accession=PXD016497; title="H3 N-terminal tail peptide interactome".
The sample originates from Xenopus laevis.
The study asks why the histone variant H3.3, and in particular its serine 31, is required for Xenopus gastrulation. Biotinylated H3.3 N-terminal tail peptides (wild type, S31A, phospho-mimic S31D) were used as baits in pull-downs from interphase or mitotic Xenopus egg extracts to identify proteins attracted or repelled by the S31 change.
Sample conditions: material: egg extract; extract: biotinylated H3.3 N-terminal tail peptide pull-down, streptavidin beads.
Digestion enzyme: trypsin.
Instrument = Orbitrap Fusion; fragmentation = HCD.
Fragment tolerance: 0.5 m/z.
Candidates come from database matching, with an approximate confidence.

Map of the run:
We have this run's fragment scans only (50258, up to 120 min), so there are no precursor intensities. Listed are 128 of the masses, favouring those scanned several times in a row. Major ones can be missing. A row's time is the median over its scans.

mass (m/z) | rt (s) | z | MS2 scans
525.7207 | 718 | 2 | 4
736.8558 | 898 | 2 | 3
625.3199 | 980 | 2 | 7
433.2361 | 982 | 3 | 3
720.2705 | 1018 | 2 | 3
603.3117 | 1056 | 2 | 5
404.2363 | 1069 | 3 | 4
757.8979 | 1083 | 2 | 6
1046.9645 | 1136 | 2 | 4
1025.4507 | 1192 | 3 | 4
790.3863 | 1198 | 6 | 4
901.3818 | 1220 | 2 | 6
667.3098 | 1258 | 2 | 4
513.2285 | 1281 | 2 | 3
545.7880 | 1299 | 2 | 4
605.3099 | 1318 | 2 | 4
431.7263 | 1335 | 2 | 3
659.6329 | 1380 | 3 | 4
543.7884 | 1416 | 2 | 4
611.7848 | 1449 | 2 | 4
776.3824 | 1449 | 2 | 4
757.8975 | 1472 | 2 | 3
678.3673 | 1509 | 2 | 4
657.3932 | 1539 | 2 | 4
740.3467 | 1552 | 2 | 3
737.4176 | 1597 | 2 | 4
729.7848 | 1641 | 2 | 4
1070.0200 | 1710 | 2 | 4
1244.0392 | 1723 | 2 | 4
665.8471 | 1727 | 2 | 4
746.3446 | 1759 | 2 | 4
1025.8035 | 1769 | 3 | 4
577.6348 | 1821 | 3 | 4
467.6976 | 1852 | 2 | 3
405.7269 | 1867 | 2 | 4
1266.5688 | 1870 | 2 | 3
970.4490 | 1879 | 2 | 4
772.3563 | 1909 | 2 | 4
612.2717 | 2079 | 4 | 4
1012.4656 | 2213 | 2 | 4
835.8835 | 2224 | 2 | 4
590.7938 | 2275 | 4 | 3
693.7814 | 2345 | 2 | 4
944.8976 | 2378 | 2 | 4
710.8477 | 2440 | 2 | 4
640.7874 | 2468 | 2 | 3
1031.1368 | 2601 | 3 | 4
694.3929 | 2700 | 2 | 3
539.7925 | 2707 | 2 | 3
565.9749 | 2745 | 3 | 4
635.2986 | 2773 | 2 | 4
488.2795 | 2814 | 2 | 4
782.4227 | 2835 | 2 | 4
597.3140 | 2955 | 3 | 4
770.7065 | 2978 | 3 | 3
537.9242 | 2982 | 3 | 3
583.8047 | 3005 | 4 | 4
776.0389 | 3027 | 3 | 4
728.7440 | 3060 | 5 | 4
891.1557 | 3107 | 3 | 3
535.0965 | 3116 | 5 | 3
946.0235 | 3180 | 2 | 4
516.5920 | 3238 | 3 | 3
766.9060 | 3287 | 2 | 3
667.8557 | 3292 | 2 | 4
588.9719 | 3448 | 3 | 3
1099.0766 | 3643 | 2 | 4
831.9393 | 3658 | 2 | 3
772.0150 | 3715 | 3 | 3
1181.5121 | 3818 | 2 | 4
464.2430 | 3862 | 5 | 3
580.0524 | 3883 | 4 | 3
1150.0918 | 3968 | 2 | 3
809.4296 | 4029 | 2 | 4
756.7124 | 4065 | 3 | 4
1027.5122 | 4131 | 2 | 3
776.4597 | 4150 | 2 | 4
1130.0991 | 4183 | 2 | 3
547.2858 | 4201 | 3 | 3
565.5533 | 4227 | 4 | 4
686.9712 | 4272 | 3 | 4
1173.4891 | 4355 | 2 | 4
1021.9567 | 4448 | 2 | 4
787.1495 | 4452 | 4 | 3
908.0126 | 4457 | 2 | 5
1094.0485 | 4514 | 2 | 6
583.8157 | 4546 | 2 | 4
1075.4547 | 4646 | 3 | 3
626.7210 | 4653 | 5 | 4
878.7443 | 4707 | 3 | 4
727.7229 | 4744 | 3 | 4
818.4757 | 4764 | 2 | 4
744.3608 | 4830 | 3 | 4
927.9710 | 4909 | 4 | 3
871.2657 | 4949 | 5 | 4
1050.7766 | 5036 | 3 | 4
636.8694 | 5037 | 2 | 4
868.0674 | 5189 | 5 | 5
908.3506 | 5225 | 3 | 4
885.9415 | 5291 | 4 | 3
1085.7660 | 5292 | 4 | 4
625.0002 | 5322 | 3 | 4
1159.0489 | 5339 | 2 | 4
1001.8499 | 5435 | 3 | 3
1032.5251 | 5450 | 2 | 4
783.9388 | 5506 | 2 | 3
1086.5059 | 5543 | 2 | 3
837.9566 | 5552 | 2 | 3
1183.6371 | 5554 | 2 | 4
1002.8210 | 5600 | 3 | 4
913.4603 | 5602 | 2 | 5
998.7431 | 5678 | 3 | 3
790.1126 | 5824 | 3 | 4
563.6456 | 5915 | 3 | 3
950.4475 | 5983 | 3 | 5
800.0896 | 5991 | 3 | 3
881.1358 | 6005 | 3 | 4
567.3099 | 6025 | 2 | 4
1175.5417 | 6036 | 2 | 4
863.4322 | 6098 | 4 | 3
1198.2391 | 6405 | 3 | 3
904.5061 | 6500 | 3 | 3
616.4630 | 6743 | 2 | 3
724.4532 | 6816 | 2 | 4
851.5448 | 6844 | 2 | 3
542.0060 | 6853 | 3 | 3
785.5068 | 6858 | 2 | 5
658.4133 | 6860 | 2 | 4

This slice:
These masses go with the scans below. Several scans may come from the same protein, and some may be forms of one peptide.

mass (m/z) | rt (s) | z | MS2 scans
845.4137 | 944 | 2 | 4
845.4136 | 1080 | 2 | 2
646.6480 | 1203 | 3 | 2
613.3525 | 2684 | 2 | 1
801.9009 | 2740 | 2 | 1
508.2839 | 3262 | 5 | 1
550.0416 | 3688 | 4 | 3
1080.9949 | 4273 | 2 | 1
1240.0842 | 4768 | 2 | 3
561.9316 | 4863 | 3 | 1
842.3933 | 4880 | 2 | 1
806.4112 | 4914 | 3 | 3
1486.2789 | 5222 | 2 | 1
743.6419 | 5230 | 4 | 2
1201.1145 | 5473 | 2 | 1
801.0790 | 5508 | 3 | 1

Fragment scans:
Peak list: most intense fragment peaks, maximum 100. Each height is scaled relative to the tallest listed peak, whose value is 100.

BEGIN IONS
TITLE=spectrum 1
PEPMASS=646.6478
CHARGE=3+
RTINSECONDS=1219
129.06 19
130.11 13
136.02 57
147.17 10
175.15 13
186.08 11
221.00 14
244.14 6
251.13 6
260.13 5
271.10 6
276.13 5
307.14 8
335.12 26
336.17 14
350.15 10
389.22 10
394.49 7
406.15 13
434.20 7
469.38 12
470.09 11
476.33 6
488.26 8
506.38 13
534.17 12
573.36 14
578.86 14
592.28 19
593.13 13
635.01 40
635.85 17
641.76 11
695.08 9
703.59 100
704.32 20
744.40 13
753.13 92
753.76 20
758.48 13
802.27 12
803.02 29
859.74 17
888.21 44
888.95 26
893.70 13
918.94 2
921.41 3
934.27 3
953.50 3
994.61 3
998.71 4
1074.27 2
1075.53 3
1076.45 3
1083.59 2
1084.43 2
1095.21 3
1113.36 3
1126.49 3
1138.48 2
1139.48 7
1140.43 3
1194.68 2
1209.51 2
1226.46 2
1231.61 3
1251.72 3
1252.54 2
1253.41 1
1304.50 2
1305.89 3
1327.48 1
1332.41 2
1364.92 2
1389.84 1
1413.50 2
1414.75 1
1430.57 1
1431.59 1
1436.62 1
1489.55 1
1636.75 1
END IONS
Peptide candidates:
#1 YGNVVHLYERDCSVQR | near certain, 99%
Protein: a variant or close relative of Pyruvate carboxylase (LOC108715122, A0A1L8GCZ4)
Fragment assignments:
136.02: immonium Y
175.15: y1
221.00: b2
307.14: a3
335.12: b3
406.15: a4
434.20: b4
469.38: y11+++
573.36: y14+++
592.28: y5
635.01: y10++
703.59: y11++
753.13: y12++
802.27: y13++
859.74: y14++
888.21: y15++
1075.53: b9
1076.45: b9 M+1
1138.48: y9-NH3
1231.61: b10

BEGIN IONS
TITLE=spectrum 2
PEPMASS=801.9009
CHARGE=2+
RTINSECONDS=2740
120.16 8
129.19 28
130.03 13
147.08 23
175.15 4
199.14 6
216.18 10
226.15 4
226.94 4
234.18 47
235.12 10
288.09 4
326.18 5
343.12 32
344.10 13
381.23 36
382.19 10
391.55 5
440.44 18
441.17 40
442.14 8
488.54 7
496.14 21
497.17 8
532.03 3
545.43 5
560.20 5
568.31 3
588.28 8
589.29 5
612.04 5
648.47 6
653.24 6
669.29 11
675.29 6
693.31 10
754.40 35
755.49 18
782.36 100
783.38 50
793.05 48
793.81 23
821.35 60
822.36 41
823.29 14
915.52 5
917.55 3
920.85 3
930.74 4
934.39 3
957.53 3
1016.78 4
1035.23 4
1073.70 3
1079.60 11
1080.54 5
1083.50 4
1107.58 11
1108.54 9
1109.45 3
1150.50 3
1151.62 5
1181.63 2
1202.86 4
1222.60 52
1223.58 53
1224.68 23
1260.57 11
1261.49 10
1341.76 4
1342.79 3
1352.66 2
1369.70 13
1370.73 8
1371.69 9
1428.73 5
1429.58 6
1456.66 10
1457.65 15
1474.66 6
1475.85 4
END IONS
Peptide candidates:
#1 EGRPGATLPPMDFSK | near certain, 98%
Protein: a variant or close relative of Pyruvate carboxylase (LOC108715122, A0A1L8GCZ4)
Fragment assignments:
120.16: immonium F
129.19: y1-H2O
147.08: y1
216.18: y2-H2O
234.18: y2
326.18: b3-NH3
343.12: b3
381.23: y3
382.19: y3 M+1
440.44: b9++
496.14: y4
568.31: b6
669.29: b7
782.36: b8
783.38: b8 M+1
793.05: p-H2O++
821.35: y7
917.55: y8-NH3
934.39: y8
1079.60: a11
1107.58: b11
1108.54: b11 M+1
1222.60: b12
1260.57: y12
1261.49: y12 M+1
1341.76: a13
1352.66: b13-NH3
1369.70: b13
1370.73: b13 M+1
1428.73: a14
1456.66: b14

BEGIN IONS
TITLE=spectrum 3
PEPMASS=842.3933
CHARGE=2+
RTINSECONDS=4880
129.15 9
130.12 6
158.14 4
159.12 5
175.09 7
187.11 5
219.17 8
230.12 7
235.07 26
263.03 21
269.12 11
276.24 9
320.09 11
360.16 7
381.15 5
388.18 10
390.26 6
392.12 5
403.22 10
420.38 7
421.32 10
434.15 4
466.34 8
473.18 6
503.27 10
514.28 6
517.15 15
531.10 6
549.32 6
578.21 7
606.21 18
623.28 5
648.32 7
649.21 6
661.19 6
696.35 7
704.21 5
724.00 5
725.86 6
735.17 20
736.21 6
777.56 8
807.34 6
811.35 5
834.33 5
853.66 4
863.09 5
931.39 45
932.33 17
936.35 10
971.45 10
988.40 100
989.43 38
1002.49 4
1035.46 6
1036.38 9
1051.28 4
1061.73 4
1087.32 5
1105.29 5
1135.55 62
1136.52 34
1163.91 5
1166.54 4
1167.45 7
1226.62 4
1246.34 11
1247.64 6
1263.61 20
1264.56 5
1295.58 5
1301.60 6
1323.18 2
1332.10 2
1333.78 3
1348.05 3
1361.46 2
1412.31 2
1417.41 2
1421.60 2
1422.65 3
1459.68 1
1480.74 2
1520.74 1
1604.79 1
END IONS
Peptide candidates:
#1 DFGTQFGPVECLNTR | near certain, 99%
Protein: a variant or close relative of Pyruvate carboxylase (LOC108715122, A0A1L8GCZ4)
Fragment assignments:
158.14: y1-NH3
175.09: y1
235.07: a2
263.03: b2
276.24: y2
320.09: b3
390.26: y3
403.22: b4-H2O
421.32: b4
466.34: y8++
503.27: y4
531.10: b5-H2O
549.32: b5
606.21: y5
696.35: b6
735.17: y6 or b7-H2O
834.33: y7
931.39: y8
932.33: y8 M+1
971.45: y9-NH3
988.40: y9
989.43: y9 M+1
1135.55: y10
1136.52: y10 M+1
1263.61: y11
1264.56: y11 M+1
1421.60: y13

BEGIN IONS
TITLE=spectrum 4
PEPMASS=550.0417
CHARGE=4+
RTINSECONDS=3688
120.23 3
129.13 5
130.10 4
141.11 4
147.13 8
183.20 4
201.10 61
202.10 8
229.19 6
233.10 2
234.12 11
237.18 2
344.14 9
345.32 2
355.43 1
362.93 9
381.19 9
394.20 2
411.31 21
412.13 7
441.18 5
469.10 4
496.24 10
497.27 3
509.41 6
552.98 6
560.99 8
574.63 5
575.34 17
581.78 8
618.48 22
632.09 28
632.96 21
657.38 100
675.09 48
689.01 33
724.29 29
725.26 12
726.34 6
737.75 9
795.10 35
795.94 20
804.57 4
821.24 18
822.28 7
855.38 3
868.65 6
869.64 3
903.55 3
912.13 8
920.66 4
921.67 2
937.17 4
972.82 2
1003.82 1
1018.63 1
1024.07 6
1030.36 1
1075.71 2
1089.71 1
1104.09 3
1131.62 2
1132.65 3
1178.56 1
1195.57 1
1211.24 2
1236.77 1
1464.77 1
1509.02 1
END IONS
Compared with scan 2, the neutral mass is about 594.35 Da heavier. Recurring here: that scan's y1, y2, y3, y4 and y7.
Peptide candidates:
#1 DLPRIEGRPGATLPPMDFSK | near certain, 99%
Protein: a variant or close relative of Pyruvate carboxylase (LOC108715122, A0A1L8GCZ4)
Fragment assignments:
129.13: y1-H2O
147.13: y1
201.10: a2
229.19: b2
234.12: y2
362.93: b6++ or y6++
381.19: y3
411.31: y7++
496.24: y4
497.27: y4 M+1
581.78: b11++
632.09: b12++
657.38: y18+++
689.01: b13++
724.29: y6
725.26: y6 M+1
737.75: y14++ or b14++
821.24: y7
822.28: y7 M+1

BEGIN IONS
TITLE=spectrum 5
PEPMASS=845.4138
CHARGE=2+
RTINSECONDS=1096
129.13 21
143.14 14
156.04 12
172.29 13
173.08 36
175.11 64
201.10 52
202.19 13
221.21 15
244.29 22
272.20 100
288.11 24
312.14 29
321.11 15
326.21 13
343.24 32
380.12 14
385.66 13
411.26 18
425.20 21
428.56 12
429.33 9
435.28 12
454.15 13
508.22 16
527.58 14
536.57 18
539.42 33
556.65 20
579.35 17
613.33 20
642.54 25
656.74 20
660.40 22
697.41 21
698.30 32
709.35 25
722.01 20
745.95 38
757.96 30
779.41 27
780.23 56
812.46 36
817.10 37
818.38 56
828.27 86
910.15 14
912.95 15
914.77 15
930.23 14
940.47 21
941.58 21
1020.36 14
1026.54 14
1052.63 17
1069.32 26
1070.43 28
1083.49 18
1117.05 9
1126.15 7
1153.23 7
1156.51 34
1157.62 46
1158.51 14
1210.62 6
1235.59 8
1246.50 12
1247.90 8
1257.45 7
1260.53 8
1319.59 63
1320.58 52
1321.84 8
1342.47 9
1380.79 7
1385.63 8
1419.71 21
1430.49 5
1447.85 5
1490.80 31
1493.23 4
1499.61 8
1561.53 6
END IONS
Peptide candidates:
#1 TVAVYSEQDTGQVHR | near certain, 99%
Protein: a variant or close relative of Pyruvate carboxylase (LOC108715122, A0A1L8GCZ4)
Fragment assignments:
173.08: a2
175.11: y1
201.10: b2
244.29: a3
272.20: b3
312.14: y2
343.24: a4
411.26: y3
539.42: y4
660.40: y11++
697.41: y6
812.46: y7
940.47: y8
1156.51: y10
1319.59: y11
1320.58: y11 M+1

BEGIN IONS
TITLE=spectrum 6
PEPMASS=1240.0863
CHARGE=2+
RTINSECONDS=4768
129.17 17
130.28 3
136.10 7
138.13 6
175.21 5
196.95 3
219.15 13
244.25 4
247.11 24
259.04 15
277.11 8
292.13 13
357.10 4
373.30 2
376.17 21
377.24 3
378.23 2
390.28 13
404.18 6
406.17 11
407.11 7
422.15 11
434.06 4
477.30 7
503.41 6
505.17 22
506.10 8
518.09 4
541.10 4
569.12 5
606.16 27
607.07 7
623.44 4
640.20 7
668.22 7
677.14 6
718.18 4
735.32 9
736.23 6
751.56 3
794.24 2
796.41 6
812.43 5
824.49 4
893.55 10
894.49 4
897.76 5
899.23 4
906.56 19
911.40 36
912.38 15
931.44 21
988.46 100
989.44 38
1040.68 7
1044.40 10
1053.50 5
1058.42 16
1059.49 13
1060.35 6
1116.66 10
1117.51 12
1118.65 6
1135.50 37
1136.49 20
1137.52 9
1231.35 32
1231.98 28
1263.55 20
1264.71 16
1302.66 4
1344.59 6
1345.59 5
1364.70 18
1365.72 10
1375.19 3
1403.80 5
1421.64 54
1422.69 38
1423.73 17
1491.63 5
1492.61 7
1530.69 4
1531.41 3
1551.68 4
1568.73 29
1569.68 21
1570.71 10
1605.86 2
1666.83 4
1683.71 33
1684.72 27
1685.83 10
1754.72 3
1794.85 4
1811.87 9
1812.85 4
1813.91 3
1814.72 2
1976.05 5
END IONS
Relative to scan 3, the neutral mass is about 795.39 Da heavier. Shared peaks include that scan's y3, y4, y5, y8, y9, y10, y11 and y13. Shifted by that mass: scan 3's b2 to 1058.42 (b8 here), b5 to 1344.59 (b11 here), b6 to 1491.63 (b12 here).
Peptide candidates:
#1 VFEEYKDFGTQFGPVECLNTR | near certain, 99%
Protein: a variant or close relative of Pyruvate carboxylase (LOC108715122, A0A1L8GCZ4)
Fragment assignments:
136.10: immonium Y
175.21: y1
219.15: a2
247.11: b2
259.04: y2-NH3
376.17: b3
377.24: b3 M+1
390.28: y3
477.30: a4
503.41: y4
505.17: b4
506.10: b4 M+1
606.16: y5
607.07: y5 M+1
640.20: a5
668.22: b5
735.32: y6
796.41: b6
906.56: y16++
911.40: b7
912.38: b7 M+1
931.44: y8
988.46: y9
989.44: y9 M+1
1058.42: b8
1059.49: b8 M+1
1117.51: y10-H2O or y19++
1135.50: y10
1136.49: y10 M+1
1231.35: p-H2O++
1263.55: y11
1264.71: y11 M+1
1344.59: b11
1345.59: b11 M+1
1364.70: y12
1365.72: y12 M+1
1421.64: y13
1422.69: y13 M+1
1491.63: b12
1530.69: b13-H2O
1551.68: y14-NH3
1568.73: y14
1569.68: y14 M+1
1683.71: y15
1684.72: y15 M+1
1794.85: y16-NH3
1811.87: y16
1812.85: y16 M+1

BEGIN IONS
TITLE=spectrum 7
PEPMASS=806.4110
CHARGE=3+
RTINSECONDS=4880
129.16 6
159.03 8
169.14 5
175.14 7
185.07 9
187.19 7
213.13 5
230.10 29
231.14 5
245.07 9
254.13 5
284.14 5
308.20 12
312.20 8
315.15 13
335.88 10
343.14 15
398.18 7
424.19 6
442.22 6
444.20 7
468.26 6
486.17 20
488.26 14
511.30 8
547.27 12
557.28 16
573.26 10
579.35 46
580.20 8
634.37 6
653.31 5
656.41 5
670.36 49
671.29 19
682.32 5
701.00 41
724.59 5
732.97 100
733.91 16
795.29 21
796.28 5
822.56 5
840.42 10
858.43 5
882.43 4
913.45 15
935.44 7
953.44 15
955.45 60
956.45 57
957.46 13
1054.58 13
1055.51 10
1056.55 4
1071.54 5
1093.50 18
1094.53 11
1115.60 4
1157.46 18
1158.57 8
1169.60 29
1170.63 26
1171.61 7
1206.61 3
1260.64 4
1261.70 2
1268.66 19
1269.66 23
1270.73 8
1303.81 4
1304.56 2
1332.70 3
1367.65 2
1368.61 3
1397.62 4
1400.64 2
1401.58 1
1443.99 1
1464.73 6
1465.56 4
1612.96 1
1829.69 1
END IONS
Peptide candidates:
#1 ASPSSVDPVIPPIPM(ox)NEPPPGFR | very likely, 95%
Protein: a variant or close relative of Pyruvate carboxylase (LOC108715122, A0A1L8GCZ4)
Fragment assignments:
159.03: b2
175.14: y1
315.15: a4
335.88: y6++
343.14: b4
511.30: b6-H2O
573.26: y5
579.35: y10++
653.31: y6-NH3
670.36: y6
671.29: y6 M+1
732.97: y13++
840.42: b9
913.45: y8
935.44: b10-H2O
953.44: b10
1157.46: y10
1158.57: y10 M+1
1260.64: b13
1261.70: b13 M+1
1367.65: y12
1368.61: y12 M+1
1464.73: y13
1465.56: y13 M+1

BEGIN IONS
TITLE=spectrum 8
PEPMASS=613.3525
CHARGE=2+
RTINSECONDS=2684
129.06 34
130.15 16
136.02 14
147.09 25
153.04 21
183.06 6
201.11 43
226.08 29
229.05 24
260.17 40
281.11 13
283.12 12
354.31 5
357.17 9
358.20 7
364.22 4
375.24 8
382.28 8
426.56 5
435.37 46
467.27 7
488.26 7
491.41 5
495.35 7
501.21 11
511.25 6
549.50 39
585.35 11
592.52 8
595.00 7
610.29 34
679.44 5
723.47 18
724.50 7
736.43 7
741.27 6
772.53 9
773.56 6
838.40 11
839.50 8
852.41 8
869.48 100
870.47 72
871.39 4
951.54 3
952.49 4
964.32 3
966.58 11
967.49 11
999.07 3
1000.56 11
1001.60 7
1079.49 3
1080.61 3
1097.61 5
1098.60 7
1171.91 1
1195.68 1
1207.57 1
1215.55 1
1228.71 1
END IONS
Peptide candidates:
#1 GAPMPGKVIDIK | near certain, 99%
Protein: a variant or close relative of Pyruvate carboxylase (LOC108715122, A0A1L8GCZ4)
Fragment assignments:
129.06: b2
147.09: y1
226.08: b3
260.17: y2
357.17: b4
375.24: y3
435.37: y8++
488.26: y4
501.21: y9++
511.25: b6
549.50: y10++
772.53: y7
852.41: y8-NH3
869.48: y8
966.58: b10
1000.56: y9
1001.60: y9 M+1
1079.49: b11
1080.61: y10-NH3
1097.61: y10

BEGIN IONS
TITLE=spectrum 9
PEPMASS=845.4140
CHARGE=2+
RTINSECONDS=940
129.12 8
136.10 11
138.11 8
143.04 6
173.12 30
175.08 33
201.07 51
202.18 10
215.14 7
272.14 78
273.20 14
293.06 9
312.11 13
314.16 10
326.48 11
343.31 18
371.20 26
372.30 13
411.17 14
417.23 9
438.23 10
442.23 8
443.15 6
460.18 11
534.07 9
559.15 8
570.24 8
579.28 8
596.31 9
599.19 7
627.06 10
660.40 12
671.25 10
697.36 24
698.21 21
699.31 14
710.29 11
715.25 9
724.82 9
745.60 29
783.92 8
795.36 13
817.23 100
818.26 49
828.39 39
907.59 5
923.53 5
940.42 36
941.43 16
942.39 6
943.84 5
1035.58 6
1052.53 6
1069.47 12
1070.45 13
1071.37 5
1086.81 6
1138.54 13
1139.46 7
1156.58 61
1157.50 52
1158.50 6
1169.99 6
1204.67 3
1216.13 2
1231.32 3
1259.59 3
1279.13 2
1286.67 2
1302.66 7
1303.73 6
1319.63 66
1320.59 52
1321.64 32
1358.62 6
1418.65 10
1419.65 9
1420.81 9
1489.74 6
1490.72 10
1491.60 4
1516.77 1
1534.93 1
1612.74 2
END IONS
Same precursor as scan 5, but 3 min earlier. Recurring here: scan 5's y1, y2, y3, y6, y8, y10, y11 and y11++.
Peptide candidates:
#1 TVAVYSEQDTGQVHR | near certain, 99%
Protein: a variant or close relative of Pyruvate carboxylase (LOC108715122, A0A1L8GCZ4)
Fragment assignments:
136.10: immonium Y
173.12: a2
175.08: y1
201.07: b2
272.14: b3
312.11: y2
371.20: b4
411.17: y3
579.28: y5-NH3
596.31: y5
660.40: y11++
697.36: y6
710.29: y12++
745.60: y13++
795.36: y7-NH3 or y14++
923.53: y8-NH3
940.42: y8
941.43: y8 M+1
1052.53: y9-NH3
1069.47: y9
1138.54: y10-H2O
1156.58: y10
1157.50: y10 M+1
1302.66: y11-NH3
1303.73: y11-NH3 M+1
1319.63: y11
1320.59: y11 M+1
1418.65: y12
1419.65: y12 M+1
1489.74: y13

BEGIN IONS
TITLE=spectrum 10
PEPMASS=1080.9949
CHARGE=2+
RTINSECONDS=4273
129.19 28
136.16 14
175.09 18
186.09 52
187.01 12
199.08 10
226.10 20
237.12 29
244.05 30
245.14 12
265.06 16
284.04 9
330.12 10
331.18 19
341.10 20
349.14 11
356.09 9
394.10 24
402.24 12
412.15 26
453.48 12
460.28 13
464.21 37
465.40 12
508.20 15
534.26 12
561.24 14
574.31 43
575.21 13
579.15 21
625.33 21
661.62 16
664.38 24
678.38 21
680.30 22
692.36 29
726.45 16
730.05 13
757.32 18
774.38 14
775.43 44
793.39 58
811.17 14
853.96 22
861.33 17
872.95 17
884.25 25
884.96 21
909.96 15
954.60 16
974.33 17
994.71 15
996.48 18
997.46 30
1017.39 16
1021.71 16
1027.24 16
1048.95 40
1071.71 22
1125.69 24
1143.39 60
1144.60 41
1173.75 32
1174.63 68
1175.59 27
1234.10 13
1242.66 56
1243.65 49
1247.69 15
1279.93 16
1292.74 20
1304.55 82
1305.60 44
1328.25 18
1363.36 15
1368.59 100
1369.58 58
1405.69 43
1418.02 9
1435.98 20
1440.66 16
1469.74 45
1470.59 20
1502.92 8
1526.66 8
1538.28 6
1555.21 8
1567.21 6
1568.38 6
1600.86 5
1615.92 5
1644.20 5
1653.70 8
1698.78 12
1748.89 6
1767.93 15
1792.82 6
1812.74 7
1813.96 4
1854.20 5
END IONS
Peptide candidates:
#1 GKYDDITPEDIMSAAM(ox)YPK | very likely, 85%
#2 GKYDDITPEDIM(ox)SAAMYPK | long shot, 10%
These differ only in where the modification sits.
Protein: a variant or close relative of Pyruvate carboxylase (LOC108715122, A0A1L8GCZ4)
Fragment assignments for the leading candidate:
129.19: y1-H2O
136.16: immonium Y
186.09: b2
226.10: y2-H2O
244.05: y2
331.18: b3-H2O
349.14: b3
464.21: b4
465.40: b4 M+1
561.24: b5-H2O
579.15: b5
625.33: y5
664.38: a6
678.38: y6-H2O
692.36: b6
775.43: b7-H2O
793.39: b7
1247.69: b11
1368.59: y12
1369.58: y12 M+1
1469.74: y13
1470.59: y13 M+1
1812.74: y16

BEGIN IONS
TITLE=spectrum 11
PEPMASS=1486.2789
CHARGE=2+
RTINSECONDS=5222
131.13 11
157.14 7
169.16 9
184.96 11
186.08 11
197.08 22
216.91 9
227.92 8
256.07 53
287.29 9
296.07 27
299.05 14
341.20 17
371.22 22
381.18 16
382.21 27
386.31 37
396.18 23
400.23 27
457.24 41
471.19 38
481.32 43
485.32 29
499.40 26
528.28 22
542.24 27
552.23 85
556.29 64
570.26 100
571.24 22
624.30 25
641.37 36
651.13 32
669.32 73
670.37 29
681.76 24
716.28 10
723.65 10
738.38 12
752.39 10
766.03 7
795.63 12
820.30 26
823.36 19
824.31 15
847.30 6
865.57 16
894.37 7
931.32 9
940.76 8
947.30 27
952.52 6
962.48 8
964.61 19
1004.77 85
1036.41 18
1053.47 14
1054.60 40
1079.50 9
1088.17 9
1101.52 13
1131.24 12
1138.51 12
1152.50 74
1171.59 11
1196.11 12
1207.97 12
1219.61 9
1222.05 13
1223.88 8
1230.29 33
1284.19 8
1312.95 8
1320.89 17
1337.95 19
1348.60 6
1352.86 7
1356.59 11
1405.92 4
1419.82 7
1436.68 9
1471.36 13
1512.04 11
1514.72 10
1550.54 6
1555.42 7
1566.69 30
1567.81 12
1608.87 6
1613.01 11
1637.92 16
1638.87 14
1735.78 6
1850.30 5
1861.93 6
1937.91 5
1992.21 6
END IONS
Peptide candidates:
#1 AIAVSAGVPVVPGTDAPISCLTEAKEFSNK | near certain, 99%
Protein: a variant or close relative of Pyruvate carboxylase (LOC108715122, A0A1L8GCZ4)
Fragment assignments:
157.14: a2
184.96: b2
227.92: a3
256.07: b3
485.32: a6
542.24: a7
552.23: b7-H2O
570.26: b7
571.24: b7 M+1
624.30: y5
641.37: a8
651.13: b8-H2O
669.32: b8
670.37: b8 M+1
738.38: a9
752.39: y6
823.36: y7
847.30: b10-H2O
865.57: b10
952.52: y8
964.61: b11
1004.77: y19++
1036.41: y9-NH3
1053.47: y9
1152.50: y22++
1219.61: b14
1230.29: y24++
1312.95: b27++
1356.59: y12
1405.92: b16
1566.69: y14
1567.81: y14 M+1
1637.92: y15
1638.87: y15 M+1
1735.78: y16-NH3
1992.21: a22

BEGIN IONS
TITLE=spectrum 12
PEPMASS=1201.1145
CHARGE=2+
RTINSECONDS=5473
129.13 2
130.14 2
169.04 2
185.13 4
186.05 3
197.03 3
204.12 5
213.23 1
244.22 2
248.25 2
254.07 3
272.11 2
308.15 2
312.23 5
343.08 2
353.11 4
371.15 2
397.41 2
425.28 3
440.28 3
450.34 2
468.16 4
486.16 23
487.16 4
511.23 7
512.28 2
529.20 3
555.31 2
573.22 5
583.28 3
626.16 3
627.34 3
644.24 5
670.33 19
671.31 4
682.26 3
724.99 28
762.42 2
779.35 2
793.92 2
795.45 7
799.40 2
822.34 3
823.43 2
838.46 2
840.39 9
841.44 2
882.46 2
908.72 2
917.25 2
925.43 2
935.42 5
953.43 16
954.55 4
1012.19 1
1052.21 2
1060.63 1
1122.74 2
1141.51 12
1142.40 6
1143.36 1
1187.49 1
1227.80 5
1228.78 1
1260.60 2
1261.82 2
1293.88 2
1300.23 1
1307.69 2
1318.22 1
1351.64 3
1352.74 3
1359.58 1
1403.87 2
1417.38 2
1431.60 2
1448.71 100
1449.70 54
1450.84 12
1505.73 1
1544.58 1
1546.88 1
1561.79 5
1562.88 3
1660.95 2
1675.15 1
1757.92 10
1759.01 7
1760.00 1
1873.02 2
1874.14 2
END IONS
Compared with scan 7, this peptide measures about 16.00 Da lighter. Recurring here: scan 7's b9, b10, y5 and y6. Shifted by that mass, divided by the ion's charge: scan 7's y10 to 1141.51, y12 to 1351.64, y13 to 1448.71, y13++ to 724.99.
Peptide candidates:
#1 ASPSSVDPVIPPIPMNEPPPGFR | near certain, 99%
Protein: a variant or close relative of Pyruvate carboxylase (LOC108715122, A0A1L8GCZ4)
Fragment assignments:
511.23: b6-H2O
512.28: b6-H2O M+1
529.20: b6
573.22: y5
626.16: b7-H2O
644.24: b7
670.33: y6
671.31: y6 M+1
724.99: y13++
799.40: y7
822.34: b9-H2O
823.43: b9-H2O M+1
840.39: b9
841.44: b9 M+1
925.43: a10
935.42: b10-H2O
953.43: b10
954.55: b10 M+1
1141.51: y10
1142.40: y10 M+1
1351.64: y12
1431.60: y13-NH3
1448.71: y13
1449.70: y13 M+1
1561.79: y14
1562.88: y14 M+1
1757.92: y16
1759.01: y16 M+1

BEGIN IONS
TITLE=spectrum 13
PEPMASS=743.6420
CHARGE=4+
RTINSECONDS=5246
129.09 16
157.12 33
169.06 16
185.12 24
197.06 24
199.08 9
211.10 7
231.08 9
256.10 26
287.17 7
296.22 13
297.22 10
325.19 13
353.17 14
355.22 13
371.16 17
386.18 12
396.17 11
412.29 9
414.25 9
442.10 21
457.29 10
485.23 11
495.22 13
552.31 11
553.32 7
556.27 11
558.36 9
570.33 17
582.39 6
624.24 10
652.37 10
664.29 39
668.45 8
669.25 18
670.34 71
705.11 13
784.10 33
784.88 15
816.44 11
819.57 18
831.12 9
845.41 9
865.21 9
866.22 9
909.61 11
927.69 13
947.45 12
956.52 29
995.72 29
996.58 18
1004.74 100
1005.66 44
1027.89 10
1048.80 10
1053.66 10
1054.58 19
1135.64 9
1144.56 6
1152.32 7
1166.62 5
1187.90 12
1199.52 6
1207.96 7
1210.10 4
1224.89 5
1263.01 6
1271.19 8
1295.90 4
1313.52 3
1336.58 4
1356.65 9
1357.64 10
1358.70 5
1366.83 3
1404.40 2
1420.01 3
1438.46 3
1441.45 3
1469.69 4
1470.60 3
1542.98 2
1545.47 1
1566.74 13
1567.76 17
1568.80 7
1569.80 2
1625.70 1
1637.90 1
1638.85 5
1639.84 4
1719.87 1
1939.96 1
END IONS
The same neutral mass as scan 11, in a different charge state and at about the same time. Shared peaks include scan 11's b7, b8, y5, y12, y14, y15, y19++ and y22++.
Peptide candidates:
#1 AIAVSAGVPVVPGTDAPISCLTEAKEFSNK | near certain, 99%
Protein: a variant or close relative of Pyruvate carboxylase (LOC108715122, A0A1L8GCZ4)
Fragment assignments:
129.09: y1-H2O
157.12: a2
185.12: b2
256.10: b3
355.22: b4
412.29: y7++
414.25: a5
442.10: b5
485.23: a6
495.22: y4
552.31: b7-H2O
570.33: b7
624.24: y5
664.29: y19-H2O+++ or y19-NH3+++
669.25: b8
670.34: y19+++
784.10: y14++
819.57: y15++
927.69: y17++
1004.74: y19++
1152.32: y22++
1166.62: y10
1356.65: y12
1357.64: y12 M+1
1404.40: b29-H2O++
1469.69: y13
1470.60: y13 M+1
1566.74: y14
1637.90: y15

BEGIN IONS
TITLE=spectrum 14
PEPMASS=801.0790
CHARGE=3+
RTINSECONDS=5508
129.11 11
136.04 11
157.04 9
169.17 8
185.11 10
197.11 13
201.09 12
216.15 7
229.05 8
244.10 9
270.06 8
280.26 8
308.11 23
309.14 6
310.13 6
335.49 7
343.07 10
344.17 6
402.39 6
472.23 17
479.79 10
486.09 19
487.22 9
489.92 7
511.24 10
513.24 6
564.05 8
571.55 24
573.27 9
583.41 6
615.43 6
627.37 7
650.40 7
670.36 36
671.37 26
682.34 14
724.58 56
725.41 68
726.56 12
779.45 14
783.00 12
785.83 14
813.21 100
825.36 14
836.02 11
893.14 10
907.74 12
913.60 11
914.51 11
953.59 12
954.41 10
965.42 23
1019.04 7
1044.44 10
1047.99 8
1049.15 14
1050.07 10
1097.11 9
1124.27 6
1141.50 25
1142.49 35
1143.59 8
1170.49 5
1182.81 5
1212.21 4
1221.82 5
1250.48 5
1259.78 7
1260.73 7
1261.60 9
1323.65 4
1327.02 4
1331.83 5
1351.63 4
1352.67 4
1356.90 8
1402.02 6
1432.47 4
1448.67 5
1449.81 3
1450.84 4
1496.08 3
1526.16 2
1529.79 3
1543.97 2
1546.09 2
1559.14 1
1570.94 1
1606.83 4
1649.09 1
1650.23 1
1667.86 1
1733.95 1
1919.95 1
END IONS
Same neutral mass as scan 12, at another charge. Recurring here: scan 12's b10, y5, y6, y10, y12, y13 and y13++.
Peptide candidates:
#1 ASPSSVDPVIPPIPMNEPPPGFR | very likely, 90%
Protein: a variant or close relative of Pyruvate carboxylase (LOC108715122, A0A1L8GCZ4)
Fragment assignments:
157.04: y1-H2O
343.07: b4
511.24: b6-H2O
571.55: y10++
573.27: y5
670.36: y6
724.58: y13++
913.60: y8
953.59: b10
1044.44: y9
1141.50: y10
1351.63: y12
1448.67: y13
1449.81: y13 M+1

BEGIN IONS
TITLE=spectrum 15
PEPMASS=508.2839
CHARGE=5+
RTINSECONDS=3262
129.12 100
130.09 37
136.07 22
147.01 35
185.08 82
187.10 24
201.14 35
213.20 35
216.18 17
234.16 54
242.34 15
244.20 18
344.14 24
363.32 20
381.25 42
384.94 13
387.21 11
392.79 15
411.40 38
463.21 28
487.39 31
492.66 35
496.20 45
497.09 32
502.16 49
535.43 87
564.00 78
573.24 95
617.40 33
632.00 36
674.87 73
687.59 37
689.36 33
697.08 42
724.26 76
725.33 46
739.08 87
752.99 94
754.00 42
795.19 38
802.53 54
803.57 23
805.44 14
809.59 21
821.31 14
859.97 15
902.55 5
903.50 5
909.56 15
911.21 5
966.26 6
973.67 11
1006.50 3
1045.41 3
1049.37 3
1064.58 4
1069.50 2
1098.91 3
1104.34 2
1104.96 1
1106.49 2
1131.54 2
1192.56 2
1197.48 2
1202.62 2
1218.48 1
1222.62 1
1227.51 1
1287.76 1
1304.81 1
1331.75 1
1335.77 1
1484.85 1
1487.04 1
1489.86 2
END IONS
Relative to scan 4, this peptide measures about 340.25 Da heavier. Recurring here: scan 4's y1, y2, y3, y4, y6, y7 and y7++.
Peptide candidates:
#1 VLKDLPRIEGRPGATLPPMDFSK | near certain, 99%
Protein: a variant or close relative of Pyruvate carboxylase (LOC108715122, A0A1L8GCZ4)
Fragment assignments:
129.12: y1-H2O
147.01: y1
185.08: a2
213.20: b2
216.18: y2-H2O
234.16: y2
381.25: y3
411.40: y7++
496.20: y4
724.26: y6
725.33: y6 M+1
805.44: b7-NH3
821.31: y7
1064.58: b9
1098.91: y20++
1106.49: y10

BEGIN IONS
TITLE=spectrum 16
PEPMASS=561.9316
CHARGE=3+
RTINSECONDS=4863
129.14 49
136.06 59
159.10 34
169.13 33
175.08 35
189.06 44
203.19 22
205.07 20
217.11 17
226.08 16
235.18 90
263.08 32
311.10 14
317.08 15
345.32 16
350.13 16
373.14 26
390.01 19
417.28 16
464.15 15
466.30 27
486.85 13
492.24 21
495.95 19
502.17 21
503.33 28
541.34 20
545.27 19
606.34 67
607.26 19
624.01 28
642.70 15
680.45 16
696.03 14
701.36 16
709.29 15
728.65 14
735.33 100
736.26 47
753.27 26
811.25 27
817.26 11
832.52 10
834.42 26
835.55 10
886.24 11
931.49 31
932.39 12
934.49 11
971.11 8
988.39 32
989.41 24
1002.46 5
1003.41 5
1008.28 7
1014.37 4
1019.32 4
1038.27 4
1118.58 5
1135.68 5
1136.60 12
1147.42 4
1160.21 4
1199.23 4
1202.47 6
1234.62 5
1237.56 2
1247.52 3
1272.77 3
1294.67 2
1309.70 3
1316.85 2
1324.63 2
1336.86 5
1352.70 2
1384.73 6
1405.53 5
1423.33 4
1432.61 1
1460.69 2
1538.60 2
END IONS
Same neutral mass as scan 3, at another charge and at about the same time. The peaks in common include scan 3's b2, y1, y4, y5, y7, y8, y9 and y10.
Peptide candidates:
#1 DFGTQFGPVECLNTR | near certain, 99%
Protein: a variant or close relative of Pyruvate carboxylase (LOC108715122, A0A1L8GCZ4)
Fragment assignments:
175.08: y1
235.18: a2
263.08: b2
373.14: y3-NH3
466.30: y8++ or b9-H2O++
503.33: y4
606.34: y5
607.26: y5 M+1
696.03: b13-H2O++
735.33: y6
736.26: y6 M+1
753.27: b7
834.42: y7
835.55: y7 M+1
931.49: y8
932.39: y8 M+1
988.39: y9
989.41: y9 M+1
1118.58: y10-NH3
1135.68: y10
1294.67: b12

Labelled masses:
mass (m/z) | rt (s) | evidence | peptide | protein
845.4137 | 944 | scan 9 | TVAVYSEQDTGQVHR | a variant or close relative of Pyruvate carboxylase (A0A1L8GCZ4)
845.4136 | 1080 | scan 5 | TVAVYSEQDTGQVHR | a variant or close relative of Pyruvate carboxylase (A0A1L8GCZ4)
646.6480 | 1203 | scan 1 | YGNVVHLYERDCSVQR | a variant or close relative of Pyruvate carboxylase (A0A1L8GCZ4)
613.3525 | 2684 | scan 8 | GAPMPGKVIDIK | a variant or close relative of Pyruvate carboxylase (A0A1L8GCZ4)
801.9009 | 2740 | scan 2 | EGRPGATLPPMDFSK | a variant or close relative of Pyruvate carboxylase (A0A1L8GCZ4)
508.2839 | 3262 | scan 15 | VLKDLPRIEGRPGATLPPMDFSK | a variant or close relative of Pyruvate carboxylase (A0A1L8GCZ4)
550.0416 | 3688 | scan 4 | DLPRIEGRPGATLPPMDFSK | a variant or close relative of Pyruvate carboxylase (A0A1L8GCZ4)
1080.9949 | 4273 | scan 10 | GKYDDITPEDIMSAAM(ox)YPK (site uncertain) | a variant or close relative of Pyruvate carboxylase (A0A1L8GCZ4)
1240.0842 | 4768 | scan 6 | VFEEYKDFGTQFGPVECLNTR | a variant or close relative of Pyruvate carboxylase (A0A1L8GCZ4)
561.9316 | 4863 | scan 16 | DFGTQFGPVECLNTR | a variant or close relative of Pyruvate carboxylase (A0A1L8GCZ4)
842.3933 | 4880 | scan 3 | DFGTQFGPVECLNTR | a variant or close relative of Pyruvate carboxylase (A0A1L8GCZ4)
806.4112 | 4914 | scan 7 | ASPSSVDPVIPPIPM(ox)NEPPPGFR | a variant or close relative of Pyruvate carboxylase (A0A1L8GCZ4)
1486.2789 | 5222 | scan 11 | AIAVSAGVPVVPGTDAPISCLTEAKEFSNK | a variant or close relative of Pyruvate carboxylase (A0A1L8GCZ4)
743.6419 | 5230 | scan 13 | AIAVSAGVPVVPGTDAPISCLTEAKEFSNK | a variant or close relative of Pyruvate carboxylase (A0A1L8GCZ4)
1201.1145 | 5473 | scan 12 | ASPSSVDPVIPPIPMNEPPPGFR | a variant or close relative of Pyruvate carboxylase (A0A1L8GCZ4)
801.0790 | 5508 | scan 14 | ASPSSVDPVIPPIPMNEPPPGFR | a variant or close relative of Pyruvate carboxylase (A0A1L8GCZ4)

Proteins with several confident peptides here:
- Scans 1, 2, 3, 4, 5, 6, 7, 8, 9, 10, 11, 12, 13, 14, 15 and 16: 11 peptides of Pyruvate carboxylase (LOC108715122, A0A1L8GCZ4) or of its close relatives.